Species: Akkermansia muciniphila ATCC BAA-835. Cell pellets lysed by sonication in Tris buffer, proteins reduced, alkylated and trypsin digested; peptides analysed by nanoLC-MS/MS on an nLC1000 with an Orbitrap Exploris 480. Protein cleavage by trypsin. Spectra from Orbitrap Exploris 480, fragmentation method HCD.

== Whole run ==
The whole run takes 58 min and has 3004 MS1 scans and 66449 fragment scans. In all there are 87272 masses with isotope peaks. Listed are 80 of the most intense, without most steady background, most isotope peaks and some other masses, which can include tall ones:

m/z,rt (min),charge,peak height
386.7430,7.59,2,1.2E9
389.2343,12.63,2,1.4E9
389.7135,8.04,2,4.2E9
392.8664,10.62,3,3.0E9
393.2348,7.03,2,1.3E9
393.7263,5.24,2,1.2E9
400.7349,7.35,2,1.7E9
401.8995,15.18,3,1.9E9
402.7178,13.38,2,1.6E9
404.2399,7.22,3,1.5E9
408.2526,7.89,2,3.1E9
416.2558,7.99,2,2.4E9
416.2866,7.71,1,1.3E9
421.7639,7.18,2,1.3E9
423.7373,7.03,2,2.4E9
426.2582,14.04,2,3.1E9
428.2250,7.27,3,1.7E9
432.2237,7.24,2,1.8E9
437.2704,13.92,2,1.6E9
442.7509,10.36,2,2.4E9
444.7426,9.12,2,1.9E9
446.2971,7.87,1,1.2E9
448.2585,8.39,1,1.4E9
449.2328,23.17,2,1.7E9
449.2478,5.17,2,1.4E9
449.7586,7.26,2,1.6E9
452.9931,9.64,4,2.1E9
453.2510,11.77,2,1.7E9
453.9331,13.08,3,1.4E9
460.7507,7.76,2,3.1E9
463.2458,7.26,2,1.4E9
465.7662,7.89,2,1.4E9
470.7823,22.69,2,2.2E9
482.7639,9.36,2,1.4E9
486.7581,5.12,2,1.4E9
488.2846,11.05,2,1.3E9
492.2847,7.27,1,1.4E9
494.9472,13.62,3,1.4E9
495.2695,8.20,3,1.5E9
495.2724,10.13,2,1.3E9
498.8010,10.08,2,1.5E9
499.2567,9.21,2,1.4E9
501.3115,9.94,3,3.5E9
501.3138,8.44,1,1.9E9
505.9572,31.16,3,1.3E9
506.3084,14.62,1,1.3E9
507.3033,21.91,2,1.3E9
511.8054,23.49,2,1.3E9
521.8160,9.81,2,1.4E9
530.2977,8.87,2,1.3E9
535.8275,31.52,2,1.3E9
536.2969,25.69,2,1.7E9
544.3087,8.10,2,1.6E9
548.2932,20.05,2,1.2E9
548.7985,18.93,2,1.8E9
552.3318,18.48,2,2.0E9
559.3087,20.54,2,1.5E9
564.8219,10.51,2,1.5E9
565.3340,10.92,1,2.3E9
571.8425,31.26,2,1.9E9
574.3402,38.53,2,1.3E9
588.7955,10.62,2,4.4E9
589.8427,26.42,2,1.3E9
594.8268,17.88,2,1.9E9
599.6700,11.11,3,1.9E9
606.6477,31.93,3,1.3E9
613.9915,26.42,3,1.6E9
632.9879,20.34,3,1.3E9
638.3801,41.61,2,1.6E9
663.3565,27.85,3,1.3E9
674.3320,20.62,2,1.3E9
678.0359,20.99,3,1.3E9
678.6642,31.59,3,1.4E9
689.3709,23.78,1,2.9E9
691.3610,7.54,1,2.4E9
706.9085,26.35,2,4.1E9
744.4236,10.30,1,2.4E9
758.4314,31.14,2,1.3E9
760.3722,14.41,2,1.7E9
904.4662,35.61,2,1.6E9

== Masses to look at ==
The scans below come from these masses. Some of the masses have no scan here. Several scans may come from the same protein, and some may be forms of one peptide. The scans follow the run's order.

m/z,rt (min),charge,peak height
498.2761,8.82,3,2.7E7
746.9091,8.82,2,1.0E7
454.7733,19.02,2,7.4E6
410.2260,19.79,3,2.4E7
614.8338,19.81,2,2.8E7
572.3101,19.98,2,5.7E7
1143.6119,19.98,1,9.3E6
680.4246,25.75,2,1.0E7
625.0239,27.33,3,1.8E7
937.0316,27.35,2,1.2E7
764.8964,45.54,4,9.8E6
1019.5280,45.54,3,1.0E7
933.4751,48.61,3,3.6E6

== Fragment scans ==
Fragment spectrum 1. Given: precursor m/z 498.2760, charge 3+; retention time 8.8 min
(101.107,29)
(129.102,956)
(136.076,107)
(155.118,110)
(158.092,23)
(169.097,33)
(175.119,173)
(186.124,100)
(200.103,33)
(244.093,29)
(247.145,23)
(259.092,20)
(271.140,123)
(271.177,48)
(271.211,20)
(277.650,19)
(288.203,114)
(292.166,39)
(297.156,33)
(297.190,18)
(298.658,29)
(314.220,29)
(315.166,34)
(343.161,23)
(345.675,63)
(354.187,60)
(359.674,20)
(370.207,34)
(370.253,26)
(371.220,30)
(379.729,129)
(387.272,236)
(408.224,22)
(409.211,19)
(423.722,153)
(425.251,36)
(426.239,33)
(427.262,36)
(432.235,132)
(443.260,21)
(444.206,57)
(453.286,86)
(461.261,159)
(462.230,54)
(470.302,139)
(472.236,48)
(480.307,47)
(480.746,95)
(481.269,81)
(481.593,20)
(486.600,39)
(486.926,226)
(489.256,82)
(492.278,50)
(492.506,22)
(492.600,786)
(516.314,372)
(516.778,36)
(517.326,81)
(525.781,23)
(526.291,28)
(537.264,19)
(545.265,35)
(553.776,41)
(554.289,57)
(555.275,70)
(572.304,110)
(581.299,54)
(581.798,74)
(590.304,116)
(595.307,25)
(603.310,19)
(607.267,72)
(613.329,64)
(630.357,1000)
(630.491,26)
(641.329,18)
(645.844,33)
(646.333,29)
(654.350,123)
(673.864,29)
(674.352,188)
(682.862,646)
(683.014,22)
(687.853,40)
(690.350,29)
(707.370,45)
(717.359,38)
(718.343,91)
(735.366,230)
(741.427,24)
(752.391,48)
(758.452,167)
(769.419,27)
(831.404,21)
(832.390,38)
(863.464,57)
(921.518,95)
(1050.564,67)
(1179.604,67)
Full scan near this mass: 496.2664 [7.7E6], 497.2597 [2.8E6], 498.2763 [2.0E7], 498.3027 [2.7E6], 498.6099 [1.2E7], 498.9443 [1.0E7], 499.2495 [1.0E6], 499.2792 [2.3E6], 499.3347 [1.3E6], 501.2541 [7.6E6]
Explained peaks:
175.119: y1 +R
288.203: y2 +L
387.272: y3 +V
516.314: y4 +E
630.357: y5 +N
758.452: y6 +K
379.729: y6 2+
921.518: y7 +Y
461.261: y7 2+
1050.564: y8 +E
525.781: y8 2+
1179.604: y9 +E
590.304: y9 2+
654.350: y10 2+ +K
682.862: y11 2+ +G
186.124: b2 +KG
314.220: b3 +K
443.260: b4 +E
572.304: b5 +E
735.366: b6 +Y
863.464: b7 +K
432.235: b7 2+
489.256: b8 2+ +N
553.776: b9 2+ +E
603.310: b10 2+ +V
158.092: y1-NH3
271.177: y2-NH3
613.329: y5-NH3
741.427: y6-NH3
371.220: y6-NH3 2+
516.778: y8-H2O 2+
581.299: y9-H2O 2+
645.844: y10-NH3 2+
674.352: y11-NH3 2+
169.097: b2-NH3
297.190: b3-NH3
425.251: b4-H2O
426.239: b4-NH3
554.289: b5-H2O
555.275: b5-NH3
277.650: b5-H2O 2+
717.359: b6-H2O
718.343: b6-NH3
359.674: b6-NH3 2+
423.722: b7-NH3 2+
480.746: b8-NH3 2+
545.265: b9-NH3 2+
101.107: a1
707.370: a6
492.600: parent-NH3 3+
244.093: NE internal
259.092: EE internal
292.166: YK internal
297.156: GKE-H2O internal
315.166: GKE internal
343.161: NEV internal
444.206: GKEE internal
136.076: immonium Y
581.798: y9-H2O 2+ M+1
Candidate peptides:
- KGKEEYKNEVLR: 0.99
Source protein: Glycosyl transferase group 1 (Amuc_0442, B2UNG8)

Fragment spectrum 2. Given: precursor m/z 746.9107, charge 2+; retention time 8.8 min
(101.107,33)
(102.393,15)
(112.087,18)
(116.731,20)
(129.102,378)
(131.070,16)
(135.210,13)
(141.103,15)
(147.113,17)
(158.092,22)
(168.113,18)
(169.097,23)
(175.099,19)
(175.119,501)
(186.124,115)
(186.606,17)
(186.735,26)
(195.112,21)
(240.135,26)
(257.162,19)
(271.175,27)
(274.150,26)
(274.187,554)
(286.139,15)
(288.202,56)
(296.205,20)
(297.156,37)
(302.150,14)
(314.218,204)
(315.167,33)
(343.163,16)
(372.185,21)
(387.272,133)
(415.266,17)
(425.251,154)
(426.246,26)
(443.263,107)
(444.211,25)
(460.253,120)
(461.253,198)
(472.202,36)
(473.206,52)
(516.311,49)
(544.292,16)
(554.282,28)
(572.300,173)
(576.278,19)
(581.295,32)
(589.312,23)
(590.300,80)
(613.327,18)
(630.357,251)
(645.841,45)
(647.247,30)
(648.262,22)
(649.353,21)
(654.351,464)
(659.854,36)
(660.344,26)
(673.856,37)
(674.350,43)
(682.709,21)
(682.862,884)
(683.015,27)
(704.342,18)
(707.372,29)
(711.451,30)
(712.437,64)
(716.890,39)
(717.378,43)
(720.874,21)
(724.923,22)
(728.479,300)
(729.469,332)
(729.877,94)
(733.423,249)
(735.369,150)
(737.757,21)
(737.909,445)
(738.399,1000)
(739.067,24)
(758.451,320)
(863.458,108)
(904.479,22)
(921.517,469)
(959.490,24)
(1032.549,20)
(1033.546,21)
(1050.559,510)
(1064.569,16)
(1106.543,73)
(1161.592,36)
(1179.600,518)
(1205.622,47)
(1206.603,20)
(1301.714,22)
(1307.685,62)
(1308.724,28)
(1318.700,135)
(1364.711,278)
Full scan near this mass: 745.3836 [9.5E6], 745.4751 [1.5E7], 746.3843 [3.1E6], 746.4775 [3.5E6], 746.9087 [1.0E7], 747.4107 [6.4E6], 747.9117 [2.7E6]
The same neutral mass as scan 1, in a different charge state and at about the same time. Shared peaks include scan 1's y5, y6, y7, y8, y9, y9 2+, y10 2+ and y11 2+.
Explained peaks:
175.119: y1 +R
288.202: y2 +L
387.272: y3 +V
516.311: y4 +E
630.357: y5 +N
758.451: y6 +K
921.517: y7 +Y
1050.559: y8 +E
1179.600: y9 +E
590.300: y9 2+
1307.685: y10 +K
654.351: y10 2+
1364.711: y11 +G
682.862: y11 2+
186.124: b2 +KG
314.218: b3 +K
443.263: b4 +E
572.300: b5 +E
735.369: b6 +Y
863.458: b7 +K
1106.543: b9 +NE
1205.622: b10 +V
1318.700: b11 +L
659.854: b11 2+
158.092: y1-NH3
271.175: y2-NH3
613.327: y5-NH3
904.479: y7-NH3
1032.549: y8-H2O
1033.546: y8-NH3
1161.592: y9-H2O
581.295: y9-H2O 2+
645.841: y10-NH3 2+
673.856: y11-H2O 2+
674.350: y11-NH3 2+
168.113: b2-H2O
169.097: b2-NH3
296.205: b3-H2O
425.251: b4-H2O
959.490: b8-H2O
101.107: a1
415.266: a4
707.372: a6
737.909: parent-H2O 2+
738.399: parent-NH3 2+
297.156: GKE-H2O internal
315.167: GKE internal
343.163: NEV internal
372.185: KNE internal
444.211: GKEE internal
112.087: immonium R-NH3
Candidate peptides:
- KGKEEYKNEVLR: 0.99
Source protein: Glycosyl transferase group 1 (Amuc_0442, B2UNG8)

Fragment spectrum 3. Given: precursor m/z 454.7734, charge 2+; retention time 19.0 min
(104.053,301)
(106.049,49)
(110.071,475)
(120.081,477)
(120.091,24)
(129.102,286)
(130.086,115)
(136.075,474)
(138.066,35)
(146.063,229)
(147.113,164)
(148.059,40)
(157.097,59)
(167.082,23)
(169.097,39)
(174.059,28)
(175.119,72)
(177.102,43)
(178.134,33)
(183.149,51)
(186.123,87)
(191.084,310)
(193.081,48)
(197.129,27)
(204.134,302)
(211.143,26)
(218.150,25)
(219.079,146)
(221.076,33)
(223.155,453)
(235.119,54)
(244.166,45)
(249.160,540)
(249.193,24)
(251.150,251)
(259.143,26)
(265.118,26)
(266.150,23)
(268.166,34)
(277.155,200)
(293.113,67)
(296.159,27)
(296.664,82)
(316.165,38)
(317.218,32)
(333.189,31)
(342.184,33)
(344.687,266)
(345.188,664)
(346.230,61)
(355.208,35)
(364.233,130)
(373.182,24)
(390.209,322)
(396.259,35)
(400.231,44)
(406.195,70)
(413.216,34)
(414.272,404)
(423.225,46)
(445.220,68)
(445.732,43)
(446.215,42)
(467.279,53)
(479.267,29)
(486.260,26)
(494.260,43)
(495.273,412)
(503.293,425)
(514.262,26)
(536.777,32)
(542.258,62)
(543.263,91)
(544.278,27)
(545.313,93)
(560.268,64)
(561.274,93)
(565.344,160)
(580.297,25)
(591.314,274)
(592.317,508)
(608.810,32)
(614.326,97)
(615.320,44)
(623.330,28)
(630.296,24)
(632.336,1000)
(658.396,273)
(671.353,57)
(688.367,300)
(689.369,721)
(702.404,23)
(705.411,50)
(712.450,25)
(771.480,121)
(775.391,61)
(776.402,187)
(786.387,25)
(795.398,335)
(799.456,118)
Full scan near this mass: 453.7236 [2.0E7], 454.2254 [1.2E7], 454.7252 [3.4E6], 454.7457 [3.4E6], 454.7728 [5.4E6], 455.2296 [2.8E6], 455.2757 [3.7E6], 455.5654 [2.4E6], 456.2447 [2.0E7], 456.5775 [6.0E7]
Explained peaks:
147.113: y1 +K
204.134: y2 +G
317.218: y3 +I
414.272: y4 +P
545.313: y5 +M
658.396: y6 +L
771.480: y7 +I
251.150: b2 +HI
364.233: b3 +L
495.273: b4 +M
296.664: b5 2+ +P
705.411: b6 +I
129.102: y1-H2O
130.086: y1-NH3
186.123: y2-H2O
396.259: y4-H2O
223.155: a2
467.279: a4
268.166: PIG internal
342.184: LMP internal
104.053: immonium M
110.071: immonium H
Candidate peptides:
- HILMPIGK: 0.99
Source protein: Glycosyl transferase group 1 (Amuc_0442, B2UNG8)
Apparently also in the isolation window: LYELGGTR/2 at m/z 454.75, with y1 175.119, b2 277.155, y3 333.189, y4 390.209, b3 406.195, y5 503.293, y6 632.336, y7 795.398

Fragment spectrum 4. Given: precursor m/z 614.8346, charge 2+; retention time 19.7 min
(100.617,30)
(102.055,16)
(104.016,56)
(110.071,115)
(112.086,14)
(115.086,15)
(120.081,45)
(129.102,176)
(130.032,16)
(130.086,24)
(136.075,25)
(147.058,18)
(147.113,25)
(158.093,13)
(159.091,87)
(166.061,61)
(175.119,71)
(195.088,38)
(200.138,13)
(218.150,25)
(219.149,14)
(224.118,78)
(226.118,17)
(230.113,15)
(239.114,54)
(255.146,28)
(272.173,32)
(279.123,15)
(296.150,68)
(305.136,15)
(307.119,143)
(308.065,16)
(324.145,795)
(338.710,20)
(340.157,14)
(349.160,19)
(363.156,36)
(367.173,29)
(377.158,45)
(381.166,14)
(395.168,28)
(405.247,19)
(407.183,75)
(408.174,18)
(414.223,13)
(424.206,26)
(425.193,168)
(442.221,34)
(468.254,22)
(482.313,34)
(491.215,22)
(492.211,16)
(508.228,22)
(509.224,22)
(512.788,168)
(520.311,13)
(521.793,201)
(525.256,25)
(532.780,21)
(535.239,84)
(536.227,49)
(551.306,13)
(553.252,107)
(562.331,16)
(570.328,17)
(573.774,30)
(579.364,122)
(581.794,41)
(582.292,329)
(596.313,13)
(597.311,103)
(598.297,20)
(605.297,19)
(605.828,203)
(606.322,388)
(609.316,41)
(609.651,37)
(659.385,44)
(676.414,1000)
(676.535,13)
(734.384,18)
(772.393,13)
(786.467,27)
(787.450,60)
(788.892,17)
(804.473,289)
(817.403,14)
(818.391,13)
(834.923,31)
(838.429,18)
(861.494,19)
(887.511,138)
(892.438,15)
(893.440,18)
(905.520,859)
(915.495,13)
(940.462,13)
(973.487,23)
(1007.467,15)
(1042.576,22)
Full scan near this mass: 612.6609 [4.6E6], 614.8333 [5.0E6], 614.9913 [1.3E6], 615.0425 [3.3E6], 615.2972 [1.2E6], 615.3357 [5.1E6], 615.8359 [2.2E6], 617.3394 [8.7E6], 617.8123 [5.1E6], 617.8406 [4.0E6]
Explained peaks:
175.119: y1 +R
272.173: y2 +P
482.313: y4 +PL
579.364: y5 +P
676.414: y6 +P
338.710: y6 2+
804.473: y7 +Q
905.520: y8 +T
1042.576: y9 +H
521.793: y9 2+
324.145: b2 +WH
425.193: b3 +T
553.252: b4 +Q
158.093: y1-NH3
255.146: y2-NH3
562.331: y5-NH3
659.385: y6-NH3
787.450: y7-NH3
887.511: y8-H2O
512.788: y9-H2O 2+
407.183: b3-H2O
535.239: b4-H2O
536.227: b4-NH3
940.462: b8-NH3
296.150: a2
525.256: a4
605.828: parent-H2O 2+
606.322: parent-NH3 2+
226.118: QP internal
230.113: TQ internal
239.114: HT internal
349.160: HTQ-H2O internal
367.173: HTQ internal
405.247: PPPL internal
110.071: immonium H
112.086: immonium R-NH3
159.091: immonium W
Candidate peptides:
- WHTQPPPLPR: 0.99
Source protein: Glycosyl transferase group 1 (Amuc_0442, B2UNG8)

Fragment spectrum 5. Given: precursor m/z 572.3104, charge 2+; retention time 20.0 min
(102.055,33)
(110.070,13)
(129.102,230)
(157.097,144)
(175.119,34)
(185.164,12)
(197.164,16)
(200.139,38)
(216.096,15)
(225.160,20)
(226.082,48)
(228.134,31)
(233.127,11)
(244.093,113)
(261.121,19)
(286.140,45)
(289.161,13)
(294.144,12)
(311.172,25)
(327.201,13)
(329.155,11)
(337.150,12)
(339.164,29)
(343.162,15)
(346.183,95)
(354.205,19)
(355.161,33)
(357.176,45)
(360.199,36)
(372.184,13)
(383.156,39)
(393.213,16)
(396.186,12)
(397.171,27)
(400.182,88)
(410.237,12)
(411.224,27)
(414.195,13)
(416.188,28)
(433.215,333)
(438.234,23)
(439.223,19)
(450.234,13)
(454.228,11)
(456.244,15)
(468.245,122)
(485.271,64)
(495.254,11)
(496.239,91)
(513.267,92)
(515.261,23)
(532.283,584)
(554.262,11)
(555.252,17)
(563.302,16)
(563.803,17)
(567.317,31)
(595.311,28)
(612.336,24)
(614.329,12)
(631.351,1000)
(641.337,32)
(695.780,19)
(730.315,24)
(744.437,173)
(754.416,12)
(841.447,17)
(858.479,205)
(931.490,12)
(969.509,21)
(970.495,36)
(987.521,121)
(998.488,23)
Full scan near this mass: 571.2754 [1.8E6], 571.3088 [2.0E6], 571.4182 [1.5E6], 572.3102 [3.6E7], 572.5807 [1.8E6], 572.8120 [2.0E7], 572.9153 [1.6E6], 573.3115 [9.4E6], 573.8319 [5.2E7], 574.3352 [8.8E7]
Explained peaks:
175.119: y1 +R
289.161: y3 +GG
346.183: y4 +G
433.215: y5 +S
532.283: y6 +V
631.351: y7 +V
744.437: y8 +I
858.479: y9 +N
987.521: y10 +E
157.097: b2 +GV
286.140: b3 +E
400.182: b4 +N
513.267: b5 +I
612.336: b6 +V
969.509: b11
329.155: y4-NH3
416.188: y5-NH3
515.261: y6-NH3
614.329: y7-NH3
841.447: y9-NH3
970.495: y10-NH3
383.156: b4-NH3
495.254: b5-H2O
496.239: b5-NH3
595.311: b6-NH3
129.102: a2
485.271: a5
563.302: parent-H2O 2+
200.139: NI-CO internal
216.096: EN-CO internal
226.082: EN-H2O internal
228.134: NI internal
244.093: EN internal
327.201: NIV internal
339.164: ENI-H2O internal
343.162: VEN internal
357.176: ENI internal
456.244: VENI internal
102.055: immonium E
563.803: parent-H2O 2+ M+1
Candidate peptides:
- GVENIVVSGGGR: 0.99
Source protein: Glycosyl transferase group 1 (Amuc_0442, B2UNG8)

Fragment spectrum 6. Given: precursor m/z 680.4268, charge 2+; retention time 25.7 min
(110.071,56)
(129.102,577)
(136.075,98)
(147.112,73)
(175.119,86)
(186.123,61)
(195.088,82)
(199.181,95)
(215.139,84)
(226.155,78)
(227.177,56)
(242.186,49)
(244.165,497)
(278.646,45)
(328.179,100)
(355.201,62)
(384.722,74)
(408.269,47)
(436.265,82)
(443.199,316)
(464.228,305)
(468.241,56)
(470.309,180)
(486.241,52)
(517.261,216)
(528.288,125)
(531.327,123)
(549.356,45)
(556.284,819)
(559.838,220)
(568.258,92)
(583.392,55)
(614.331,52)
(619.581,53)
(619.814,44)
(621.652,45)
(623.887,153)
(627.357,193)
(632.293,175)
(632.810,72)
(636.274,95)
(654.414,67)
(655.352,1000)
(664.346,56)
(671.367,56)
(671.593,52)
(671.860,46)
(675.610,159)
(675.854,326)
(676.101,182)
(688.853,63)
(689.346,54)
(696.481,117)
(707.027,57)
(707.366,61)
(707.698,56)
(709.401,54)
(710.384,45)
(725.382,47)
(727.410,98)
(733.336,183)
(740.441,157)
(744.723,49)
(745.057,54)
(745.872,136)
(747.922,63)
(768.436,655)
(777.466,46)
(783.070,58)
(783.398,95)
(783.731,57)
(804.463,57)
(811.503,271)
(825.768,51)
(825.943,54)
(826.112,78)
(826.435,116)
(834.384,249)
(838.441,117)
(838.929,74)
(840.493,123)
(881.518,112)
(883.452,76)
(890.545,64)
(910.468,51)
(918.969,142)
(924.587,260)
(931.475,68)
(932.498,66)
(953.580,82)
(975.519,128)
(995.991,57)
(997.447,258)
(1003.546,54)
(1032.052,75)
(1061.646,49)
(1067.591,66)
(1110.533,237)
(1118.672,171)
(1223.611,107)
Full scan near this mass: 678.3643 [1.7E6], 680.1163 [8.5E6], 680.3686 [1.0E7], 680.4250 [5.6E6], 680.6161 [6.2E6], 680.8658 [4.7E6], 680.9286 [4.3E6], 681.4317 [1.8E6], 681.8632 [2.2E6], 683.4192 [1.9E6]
Explained peaks:
175.119: y1 +R
470.309: y4 +PVV
583.392: y5 +I
696.481: y6 +L
811.503: y7 +D
924.587: y8 +L
1061.646: y9 +H
531.327: y9 2+
1118.672: y10 +G
559.838: y10 2+
623.887: y11 2+ +K
242.186: b2 +LK
436.265: b4 +GH
549.356: b5 +L
777.466: b7 +DL
890.545: b8 +I
408.269: a4
110.071: immonium H
Candidate peptides:
- LKGHLDLIPVVR: 0.99
Source protein: Glycosyl transferase group 1 (Amuc_0442, B2UNG8)

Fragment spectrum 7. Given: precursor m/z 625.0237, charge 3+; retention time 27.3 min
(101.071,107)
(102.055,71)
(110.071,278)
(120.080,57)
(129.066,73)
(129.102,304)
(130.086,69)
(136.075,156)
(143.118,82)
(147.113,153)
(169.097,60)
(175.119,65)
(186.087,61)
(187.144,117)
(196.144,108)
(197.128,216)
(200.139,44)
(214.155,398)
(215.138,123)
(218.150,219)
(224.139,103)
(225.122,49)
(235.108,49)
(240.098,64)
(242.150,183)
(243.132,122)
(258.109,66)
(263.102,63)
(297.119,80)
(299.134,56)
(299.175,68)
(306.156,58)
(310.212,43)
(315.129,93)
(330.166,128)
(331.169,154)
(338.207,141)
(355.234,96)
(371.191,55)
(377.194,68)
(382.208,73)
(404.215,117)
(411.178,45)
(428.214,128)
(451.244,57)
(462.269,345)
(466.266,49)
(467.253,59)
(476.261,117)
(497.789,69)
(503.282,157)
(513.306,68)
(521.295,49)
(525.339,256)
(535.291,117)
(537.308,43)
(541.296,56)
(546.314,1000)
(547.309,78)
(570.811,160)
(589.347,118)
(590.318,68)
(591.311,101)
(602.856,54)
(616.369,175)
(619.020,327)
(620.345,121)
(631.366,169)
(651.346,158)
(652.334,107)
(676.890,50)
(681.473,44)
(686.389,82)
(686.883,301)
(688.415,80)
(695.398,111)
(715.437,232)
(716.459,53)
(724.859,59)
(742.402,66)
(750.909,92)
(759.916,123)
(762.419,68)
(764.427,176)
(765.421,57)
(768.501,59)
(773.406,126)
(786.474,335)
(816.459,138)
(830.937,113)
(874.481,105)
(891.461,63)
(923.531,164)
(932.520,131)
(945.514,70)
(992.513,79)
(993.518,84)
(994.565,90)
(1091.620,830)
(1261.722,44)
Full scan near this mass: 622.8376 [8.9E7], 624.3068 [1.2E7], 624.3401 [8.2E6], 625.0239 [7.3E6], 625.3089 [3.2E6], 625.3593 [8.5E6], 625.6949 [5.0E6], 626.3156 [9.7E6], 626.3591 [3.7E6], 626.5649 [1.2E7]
Explained peaks:
147.113: y1 +K
218.150: y2 +A
404.215: y4 +GE
503.282: y5 +V
616.369: y6 +I
715.437: y7 +V
786.474: y8 +A
923.531: y9 +H
462.269: y9 2+
994.565: y10 +A
497.789: y10 2+
1091.620: y11 +P
546.314: y11 2+
602.856: y12 2+ +I
1261.722: y13 +G
631.366: y13 2+
695.398: y14 2+ +Q
759.916: y15 2+ +E
816.459: y16 2+ +L
242.150: b2 +QL
355.234: b3 +L
129.102: y1-H2O
130.086: y1-NH3
200.139: y2-H2O
330.166: y3-NH3
537.308: y11-H2O 2+
686.389: y14-H2O 2+
686.883: y14-NH3 2+
750.909: y15-H2O 2+
224.139: b2-H2O
225.122: b2-NH3
338.207: b3-NH3
466.266: b4-H2O
467.253: b4-NH3
651.346: b6-H2O
652.334: b6-NH3
764.427: b7-H2O
765.421: b7-NH3
932.520: b9-H2O
535.291: b10-H2O 2+
570.811: b11-H2O 2+
620.345: b12-H2O 2+
676.890: b13-H2O 2+
101.071: a1
214.155: a2
619.020: parent-H2O 3+
169.097: PA internal
186.087: QG internal
215.138: LE-CO internal
240.098: EQ-H2O internal
243.132: LE internal
258.109: EQ internal
297.119: EQG-H2O internal
306.156: PAH internal
315.129: EQG internal
371.191: LEQ internal
377.194: PAHA internal
428.214: LEQG internal
476.261: PAHAV internal
589.347: PAHAVI internal
102.055: immonium E
110.071: immonium H
Candidate peptides:
- QLLEQGIPAHAVIVGEAK: 0.99
Source protein: Glycosyl transferase group 1 (Amuc_0442, B2UNG8)

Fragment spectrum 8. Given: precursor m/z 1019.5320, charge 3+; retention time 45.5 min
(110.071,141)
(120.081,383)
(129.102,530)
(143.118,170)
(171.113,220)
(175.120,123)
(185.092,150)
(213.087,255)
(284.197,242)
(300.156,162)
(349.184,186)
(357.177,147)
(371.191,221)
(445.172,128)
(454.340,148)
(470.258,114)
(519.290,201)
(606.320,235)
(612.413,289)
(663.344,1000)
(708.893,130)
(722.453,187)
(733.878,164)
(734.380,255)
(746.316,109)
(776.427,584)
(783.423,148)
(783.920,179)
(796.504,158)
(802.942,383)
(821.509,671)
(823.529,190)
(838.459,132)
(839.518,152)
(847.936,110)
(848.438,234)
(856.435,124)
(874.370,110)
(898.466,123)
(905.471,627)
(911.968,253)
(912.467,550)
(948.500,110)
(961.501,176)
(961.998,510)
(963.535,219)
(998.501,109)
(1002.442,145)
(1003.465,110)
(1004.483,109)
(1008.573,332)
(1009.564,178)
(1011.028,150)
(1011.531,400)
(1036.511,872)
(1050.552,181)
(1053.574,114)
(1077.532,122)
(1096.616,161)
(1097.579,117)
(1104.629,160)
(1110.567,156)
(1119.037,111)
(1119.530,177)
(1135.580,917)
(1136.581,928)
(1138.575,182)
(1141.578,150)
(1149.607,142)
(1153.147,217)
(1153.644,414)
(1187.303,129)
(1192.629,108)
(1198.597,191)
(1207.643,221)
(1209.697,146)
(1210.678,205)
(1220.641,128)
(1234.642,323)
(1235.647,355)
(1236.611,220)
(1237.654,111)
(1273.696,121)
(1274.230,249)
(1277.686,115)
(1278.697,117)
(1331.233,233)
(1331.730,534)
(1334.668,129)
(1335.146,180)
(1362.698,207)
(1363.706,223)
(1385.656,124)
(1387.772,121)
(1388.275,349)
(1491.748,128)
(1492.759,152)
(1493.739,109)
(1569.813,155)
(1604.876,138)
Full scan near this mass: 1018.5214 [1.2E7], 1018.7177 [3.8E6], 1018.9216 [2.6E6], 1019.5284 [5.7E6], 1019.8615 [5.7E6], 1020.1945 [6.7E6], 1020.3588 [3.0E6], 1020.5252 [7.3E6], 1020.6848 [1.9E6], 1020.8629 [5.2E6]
Explained peaks:
175.120: y1 +R
349.184: y3 +SS
519.290: y5 +GL
606.320: y6 +S
663.344: y7 +G
776.427: y8 +L
905.471: y9 +E
1036.511: y10 +M
1135.580: y11 +V
1234.642: y12 +V
1362.698: y13 +Q
1491.748: y14 +E
821.509: b7
733.878: b14 2+
847.936: b16 2+ +VE
911.968: b17 2+ +Q
961.501: b18 2+ +V
1011.028: b19 2+ +V
300.156: ELG internal
357.177: VEQ internal
110.071: immonium H
734.380: b14 2+ M+1
912.467: b17 2+ M+1
1136.581: y11 M+1
1235.647: y12 M+1
1363.706: y13 M+1
1492.759: y14 M+1
Candidate peptides:
- MKIVHLVPSMESGGVEQVVMELGSGLSSR: 0.90
Source protein: Glycosyl transferase group 1 (Amuc_0442, B2UNG8)

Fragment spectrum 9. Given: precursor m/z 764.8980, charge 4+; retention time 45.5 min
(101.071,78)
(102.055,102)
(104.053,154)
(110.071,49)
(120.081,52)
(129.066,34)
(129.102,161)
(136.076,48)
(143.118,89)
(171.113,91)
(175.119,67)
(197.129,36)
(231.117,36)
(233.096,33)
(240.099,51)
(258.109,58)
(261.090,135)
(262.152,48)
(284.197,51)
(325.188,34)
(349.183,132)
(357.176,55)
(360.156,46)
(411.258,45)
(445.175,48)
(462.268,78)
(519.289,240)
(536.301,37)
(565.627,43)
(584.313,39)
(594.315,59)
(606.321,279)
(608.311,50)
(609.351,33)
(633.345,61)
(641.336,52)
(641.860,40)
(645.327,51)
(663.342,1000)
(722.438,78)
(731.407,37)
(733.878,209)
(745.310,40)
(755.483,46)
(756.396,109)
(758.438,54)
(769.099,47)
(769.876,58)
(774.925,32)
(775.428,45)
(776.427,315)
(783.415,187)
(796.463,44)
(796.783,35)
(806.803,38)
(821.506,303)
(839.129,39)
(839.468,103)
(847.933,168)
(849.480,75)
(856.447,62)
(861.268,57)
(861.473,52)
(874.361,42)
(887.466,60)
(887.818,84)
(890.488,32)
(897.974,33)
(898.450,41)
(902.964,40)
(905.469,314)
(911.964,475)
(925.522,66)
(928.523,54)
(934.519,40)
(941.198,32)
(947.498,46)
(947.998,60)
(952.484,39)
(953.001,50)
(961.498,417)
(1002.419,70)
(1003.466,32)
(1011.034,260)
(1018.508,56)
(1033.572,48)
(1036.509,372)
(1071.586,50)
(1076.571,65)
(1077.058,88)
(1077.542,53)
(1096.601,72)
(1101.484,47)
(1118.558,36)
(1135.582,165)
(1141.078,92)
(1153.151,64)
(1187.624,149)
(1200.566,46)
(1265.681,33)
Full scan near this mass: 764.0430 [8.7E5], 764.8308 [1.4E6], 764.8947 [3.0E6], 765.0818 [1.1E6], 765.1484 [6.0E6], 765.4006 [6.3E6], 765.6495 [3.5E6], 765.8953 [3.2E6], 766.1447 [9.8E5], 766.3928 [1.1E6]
The same neutral mass as scan 8, in a different charge state and at about the same time. Recurring here: that scan's y3, y5, y6, y7, y8, y9, y10 and y11.
Explained peaks:
175.119: y1 +R
262.152: y2 +S
349.183: y3 +S
462.268: y4 +L
519.289: y5 +G
606.321: y6 +S
663.342: y7 +G
776.427: y8 +L
905.469: y9 +E
1036.509: y10 +M
1135.582: y11 +V
609.351: b5
722.438: b6 +L
821.506: b7 +V
411.258: b7 2+
1265.681: b11
633.345: b11 2+
733.878: b14 2+ +SGG
783.415: b15 2+ +V
847.933: b16 2+ +E
565.627: b16 3+
911.964: b17 2+ +Q
608.311: b17 3+
961.498: b18 2+ +V
641.336: b18 3+
1011.034: b19 2+ +V
1141.078: b21 2+ +ME
645.327: y7-H2O
887.466: y9-H2O
1018.508: y10-H2O
1118.558: y11-NH3
902.964: b17-H2O 2+
952.484: b18-H2O 2+
143.118: LG-CO internal
171.113: LG internal
197.129: VP internal
231.117: VM internal
233.096: ME-CO internal
240.099: EQ-H2O internal
258.109: EQ internal
261.090: ME internal
357.176: VEQ internal
445.175: PSME internal
101.071: immonium Q
102.055: immonium E
104.053: immonium M
110.071: immonium H
Candidate peptides:
- MKIVHLVPSMESGGVEQVVMELGSGLSSR: 0.98
Source protein: Glycosyl transferase group 1 (Amuc_0442, B2UNG8)

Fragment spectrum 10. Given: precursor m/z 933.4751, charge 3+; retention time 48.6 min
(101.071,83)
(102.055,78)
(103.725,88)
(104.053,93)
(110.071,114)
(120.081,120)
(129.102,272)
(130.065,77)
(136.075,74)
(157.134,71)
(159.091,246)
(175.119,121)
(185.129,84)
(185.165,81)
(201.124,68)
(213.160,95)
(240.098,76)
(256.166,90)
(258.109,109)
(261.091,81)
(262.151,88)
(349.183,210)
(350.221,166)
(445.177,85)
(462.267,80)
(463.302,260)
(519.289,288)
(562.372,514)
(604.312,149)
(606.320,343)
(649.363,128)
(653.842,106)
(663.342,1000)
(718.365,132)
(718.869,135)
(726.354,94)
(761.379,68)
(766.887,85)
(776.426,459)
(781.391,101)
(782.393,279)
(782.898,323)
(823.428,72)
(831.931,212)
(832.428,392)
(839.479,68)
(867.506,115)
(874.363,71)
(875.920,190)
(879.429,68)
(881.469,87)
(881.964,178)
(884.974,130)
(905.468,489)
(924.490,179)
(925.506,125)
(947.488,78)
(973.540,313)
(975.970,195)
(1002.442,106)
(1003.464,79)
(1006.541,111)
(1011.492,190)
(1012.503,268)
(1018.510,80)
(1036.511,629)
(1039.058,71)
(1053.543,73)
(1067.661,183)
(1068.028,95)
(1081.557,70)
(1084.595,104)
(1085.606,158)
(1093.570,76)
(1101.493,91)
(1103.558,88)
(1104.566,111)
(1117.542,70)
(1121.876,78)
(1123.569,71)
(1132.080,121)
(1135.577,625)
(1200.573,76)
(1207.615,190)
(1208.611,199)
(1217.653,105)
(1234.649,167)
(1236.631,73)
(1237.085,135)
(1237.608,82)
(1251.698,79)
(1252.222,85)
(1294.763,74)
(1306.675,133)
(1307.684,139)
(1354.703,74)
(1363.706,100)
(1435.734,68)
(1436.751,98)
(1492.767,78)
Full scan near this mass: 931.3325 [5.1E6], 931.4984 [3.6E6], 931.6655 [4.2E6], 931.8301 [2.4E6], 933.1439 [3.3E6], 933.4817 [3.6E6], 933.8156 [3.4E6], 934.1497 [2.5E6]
Explained peaks:
175.119: y1 +R
262.151: y2 +S
349.183: y3 +S
462.267: y4 +L
519.289: y5 +G
606.320: y6 +S
663.342: y7 +G
776.426: y8 +L
905.468: y9 +E
1036.511: y10 +M
1135.577: y11 +V
1234.649: y12 +V
213.160: b2 +IV
350.221: b3 +H
463.302: b4 +L
562.372: b5 +V
1006.541: b9
1093.570: b10 +S
1207.615: b12 +GG
604.312: b12 2+
1306.675: b13 +V
653.842: b13 2+
1435.734: b14 +E
718.365: b14 2+
782.393: b15 2+ +Q
831.931: b16 2+ +V
881.469: b17 2+ +V
185.165: a2
201.124: LS internal
240.098: EQ-H2O internal
258.109: EQ internal
261.091: ME internal
445.177: PSME internal
101.071: immonium Q
102.055: immonium E
104.053: immonium M
110.071: immonium H
718.869: b14 2+ M+1
782.898: b15 2+ M+1
832.428: b16 2+ M+1
881.964: b17 2+ M+1
1208.611: b12 M+1
1307.684: b13 M+1
Candidate peptides:
- IVHLVPSMESGGVEQVVMELGSGLSSR with an M+1 precursor: 0.75
- IVHLVPSMESGGVEQ[Deamidated]VVMELGSGLSSR: 0.15
The extra dalton could be deamidation or an isotope peak.
Source protein: Glycosyl transferase group 1 (Amuc_0442, B2UNG8)

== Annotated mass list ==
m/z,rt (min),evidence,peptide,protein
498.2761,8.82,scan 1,KGKEEYKNEVLR,Glycosyl transferase group 1 (B2UNG8)
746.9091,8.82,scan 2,KGKEEYKNEVLR,Glycosyl transferase group 1 (B2UNG8)
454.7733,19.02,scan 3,HILMPIGK,Glycosyl transferase group 1 (B2UNG8)
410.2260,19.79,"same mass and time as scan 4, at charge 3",WHTQPPPLPR,Glycosyl transferase group 1 (B2UNG8)
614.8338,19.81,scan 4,WHTQPPPLPR,Glycosyl transferase group 1 (B2UNG8)
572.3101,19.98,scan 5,GVENIVVSGGGR,Glycosyl transferase group 1 (B2UNG8)
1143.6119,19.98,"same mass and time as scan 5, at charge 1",GVENIVVSGGGR,Glycosyl transferase group 1 (B2UNG8)
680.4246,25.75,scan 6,LKGHLDLIPVVR,Glycosyl transferase group 1 (B2UNG8)
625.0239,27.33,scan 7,QLLEQGIPAHAVIVGEAK,Glycosyl transferase group 1 (B2UNG8)
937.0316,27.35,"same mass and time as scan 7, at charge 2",QLLEQGIPAHAVIVGEAK,Glycosyl transferase group 1 (B2UNG8)
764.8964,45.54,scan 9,MKIVHLVPSMESGGVEQVVMELGSGLSSR,Glycosyl transferase group 1 (B2UNG8)
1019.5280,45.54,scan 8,MKIVHLVPSMESGGVEQVVMELGSGLSSR,Glycosyl transferase group 1 (B2UNG8)
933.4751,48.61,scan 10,IVHLVPSMESGGVEQVVMELGSGLSSR with an M+1 precursor (uncertain),Glycosyl transferase group 1 (B2UNG8)

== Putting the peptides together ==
- Scans 1, 2, 3, 4, 5, 6, 7, 8, 9 and 10: 8 peptides of Glycosyl transferase group 1 (Amuc_0442, B2UNG8). These scans cover residues 1-41, 53-60, 204-245 and 335-344 of its 370 residues.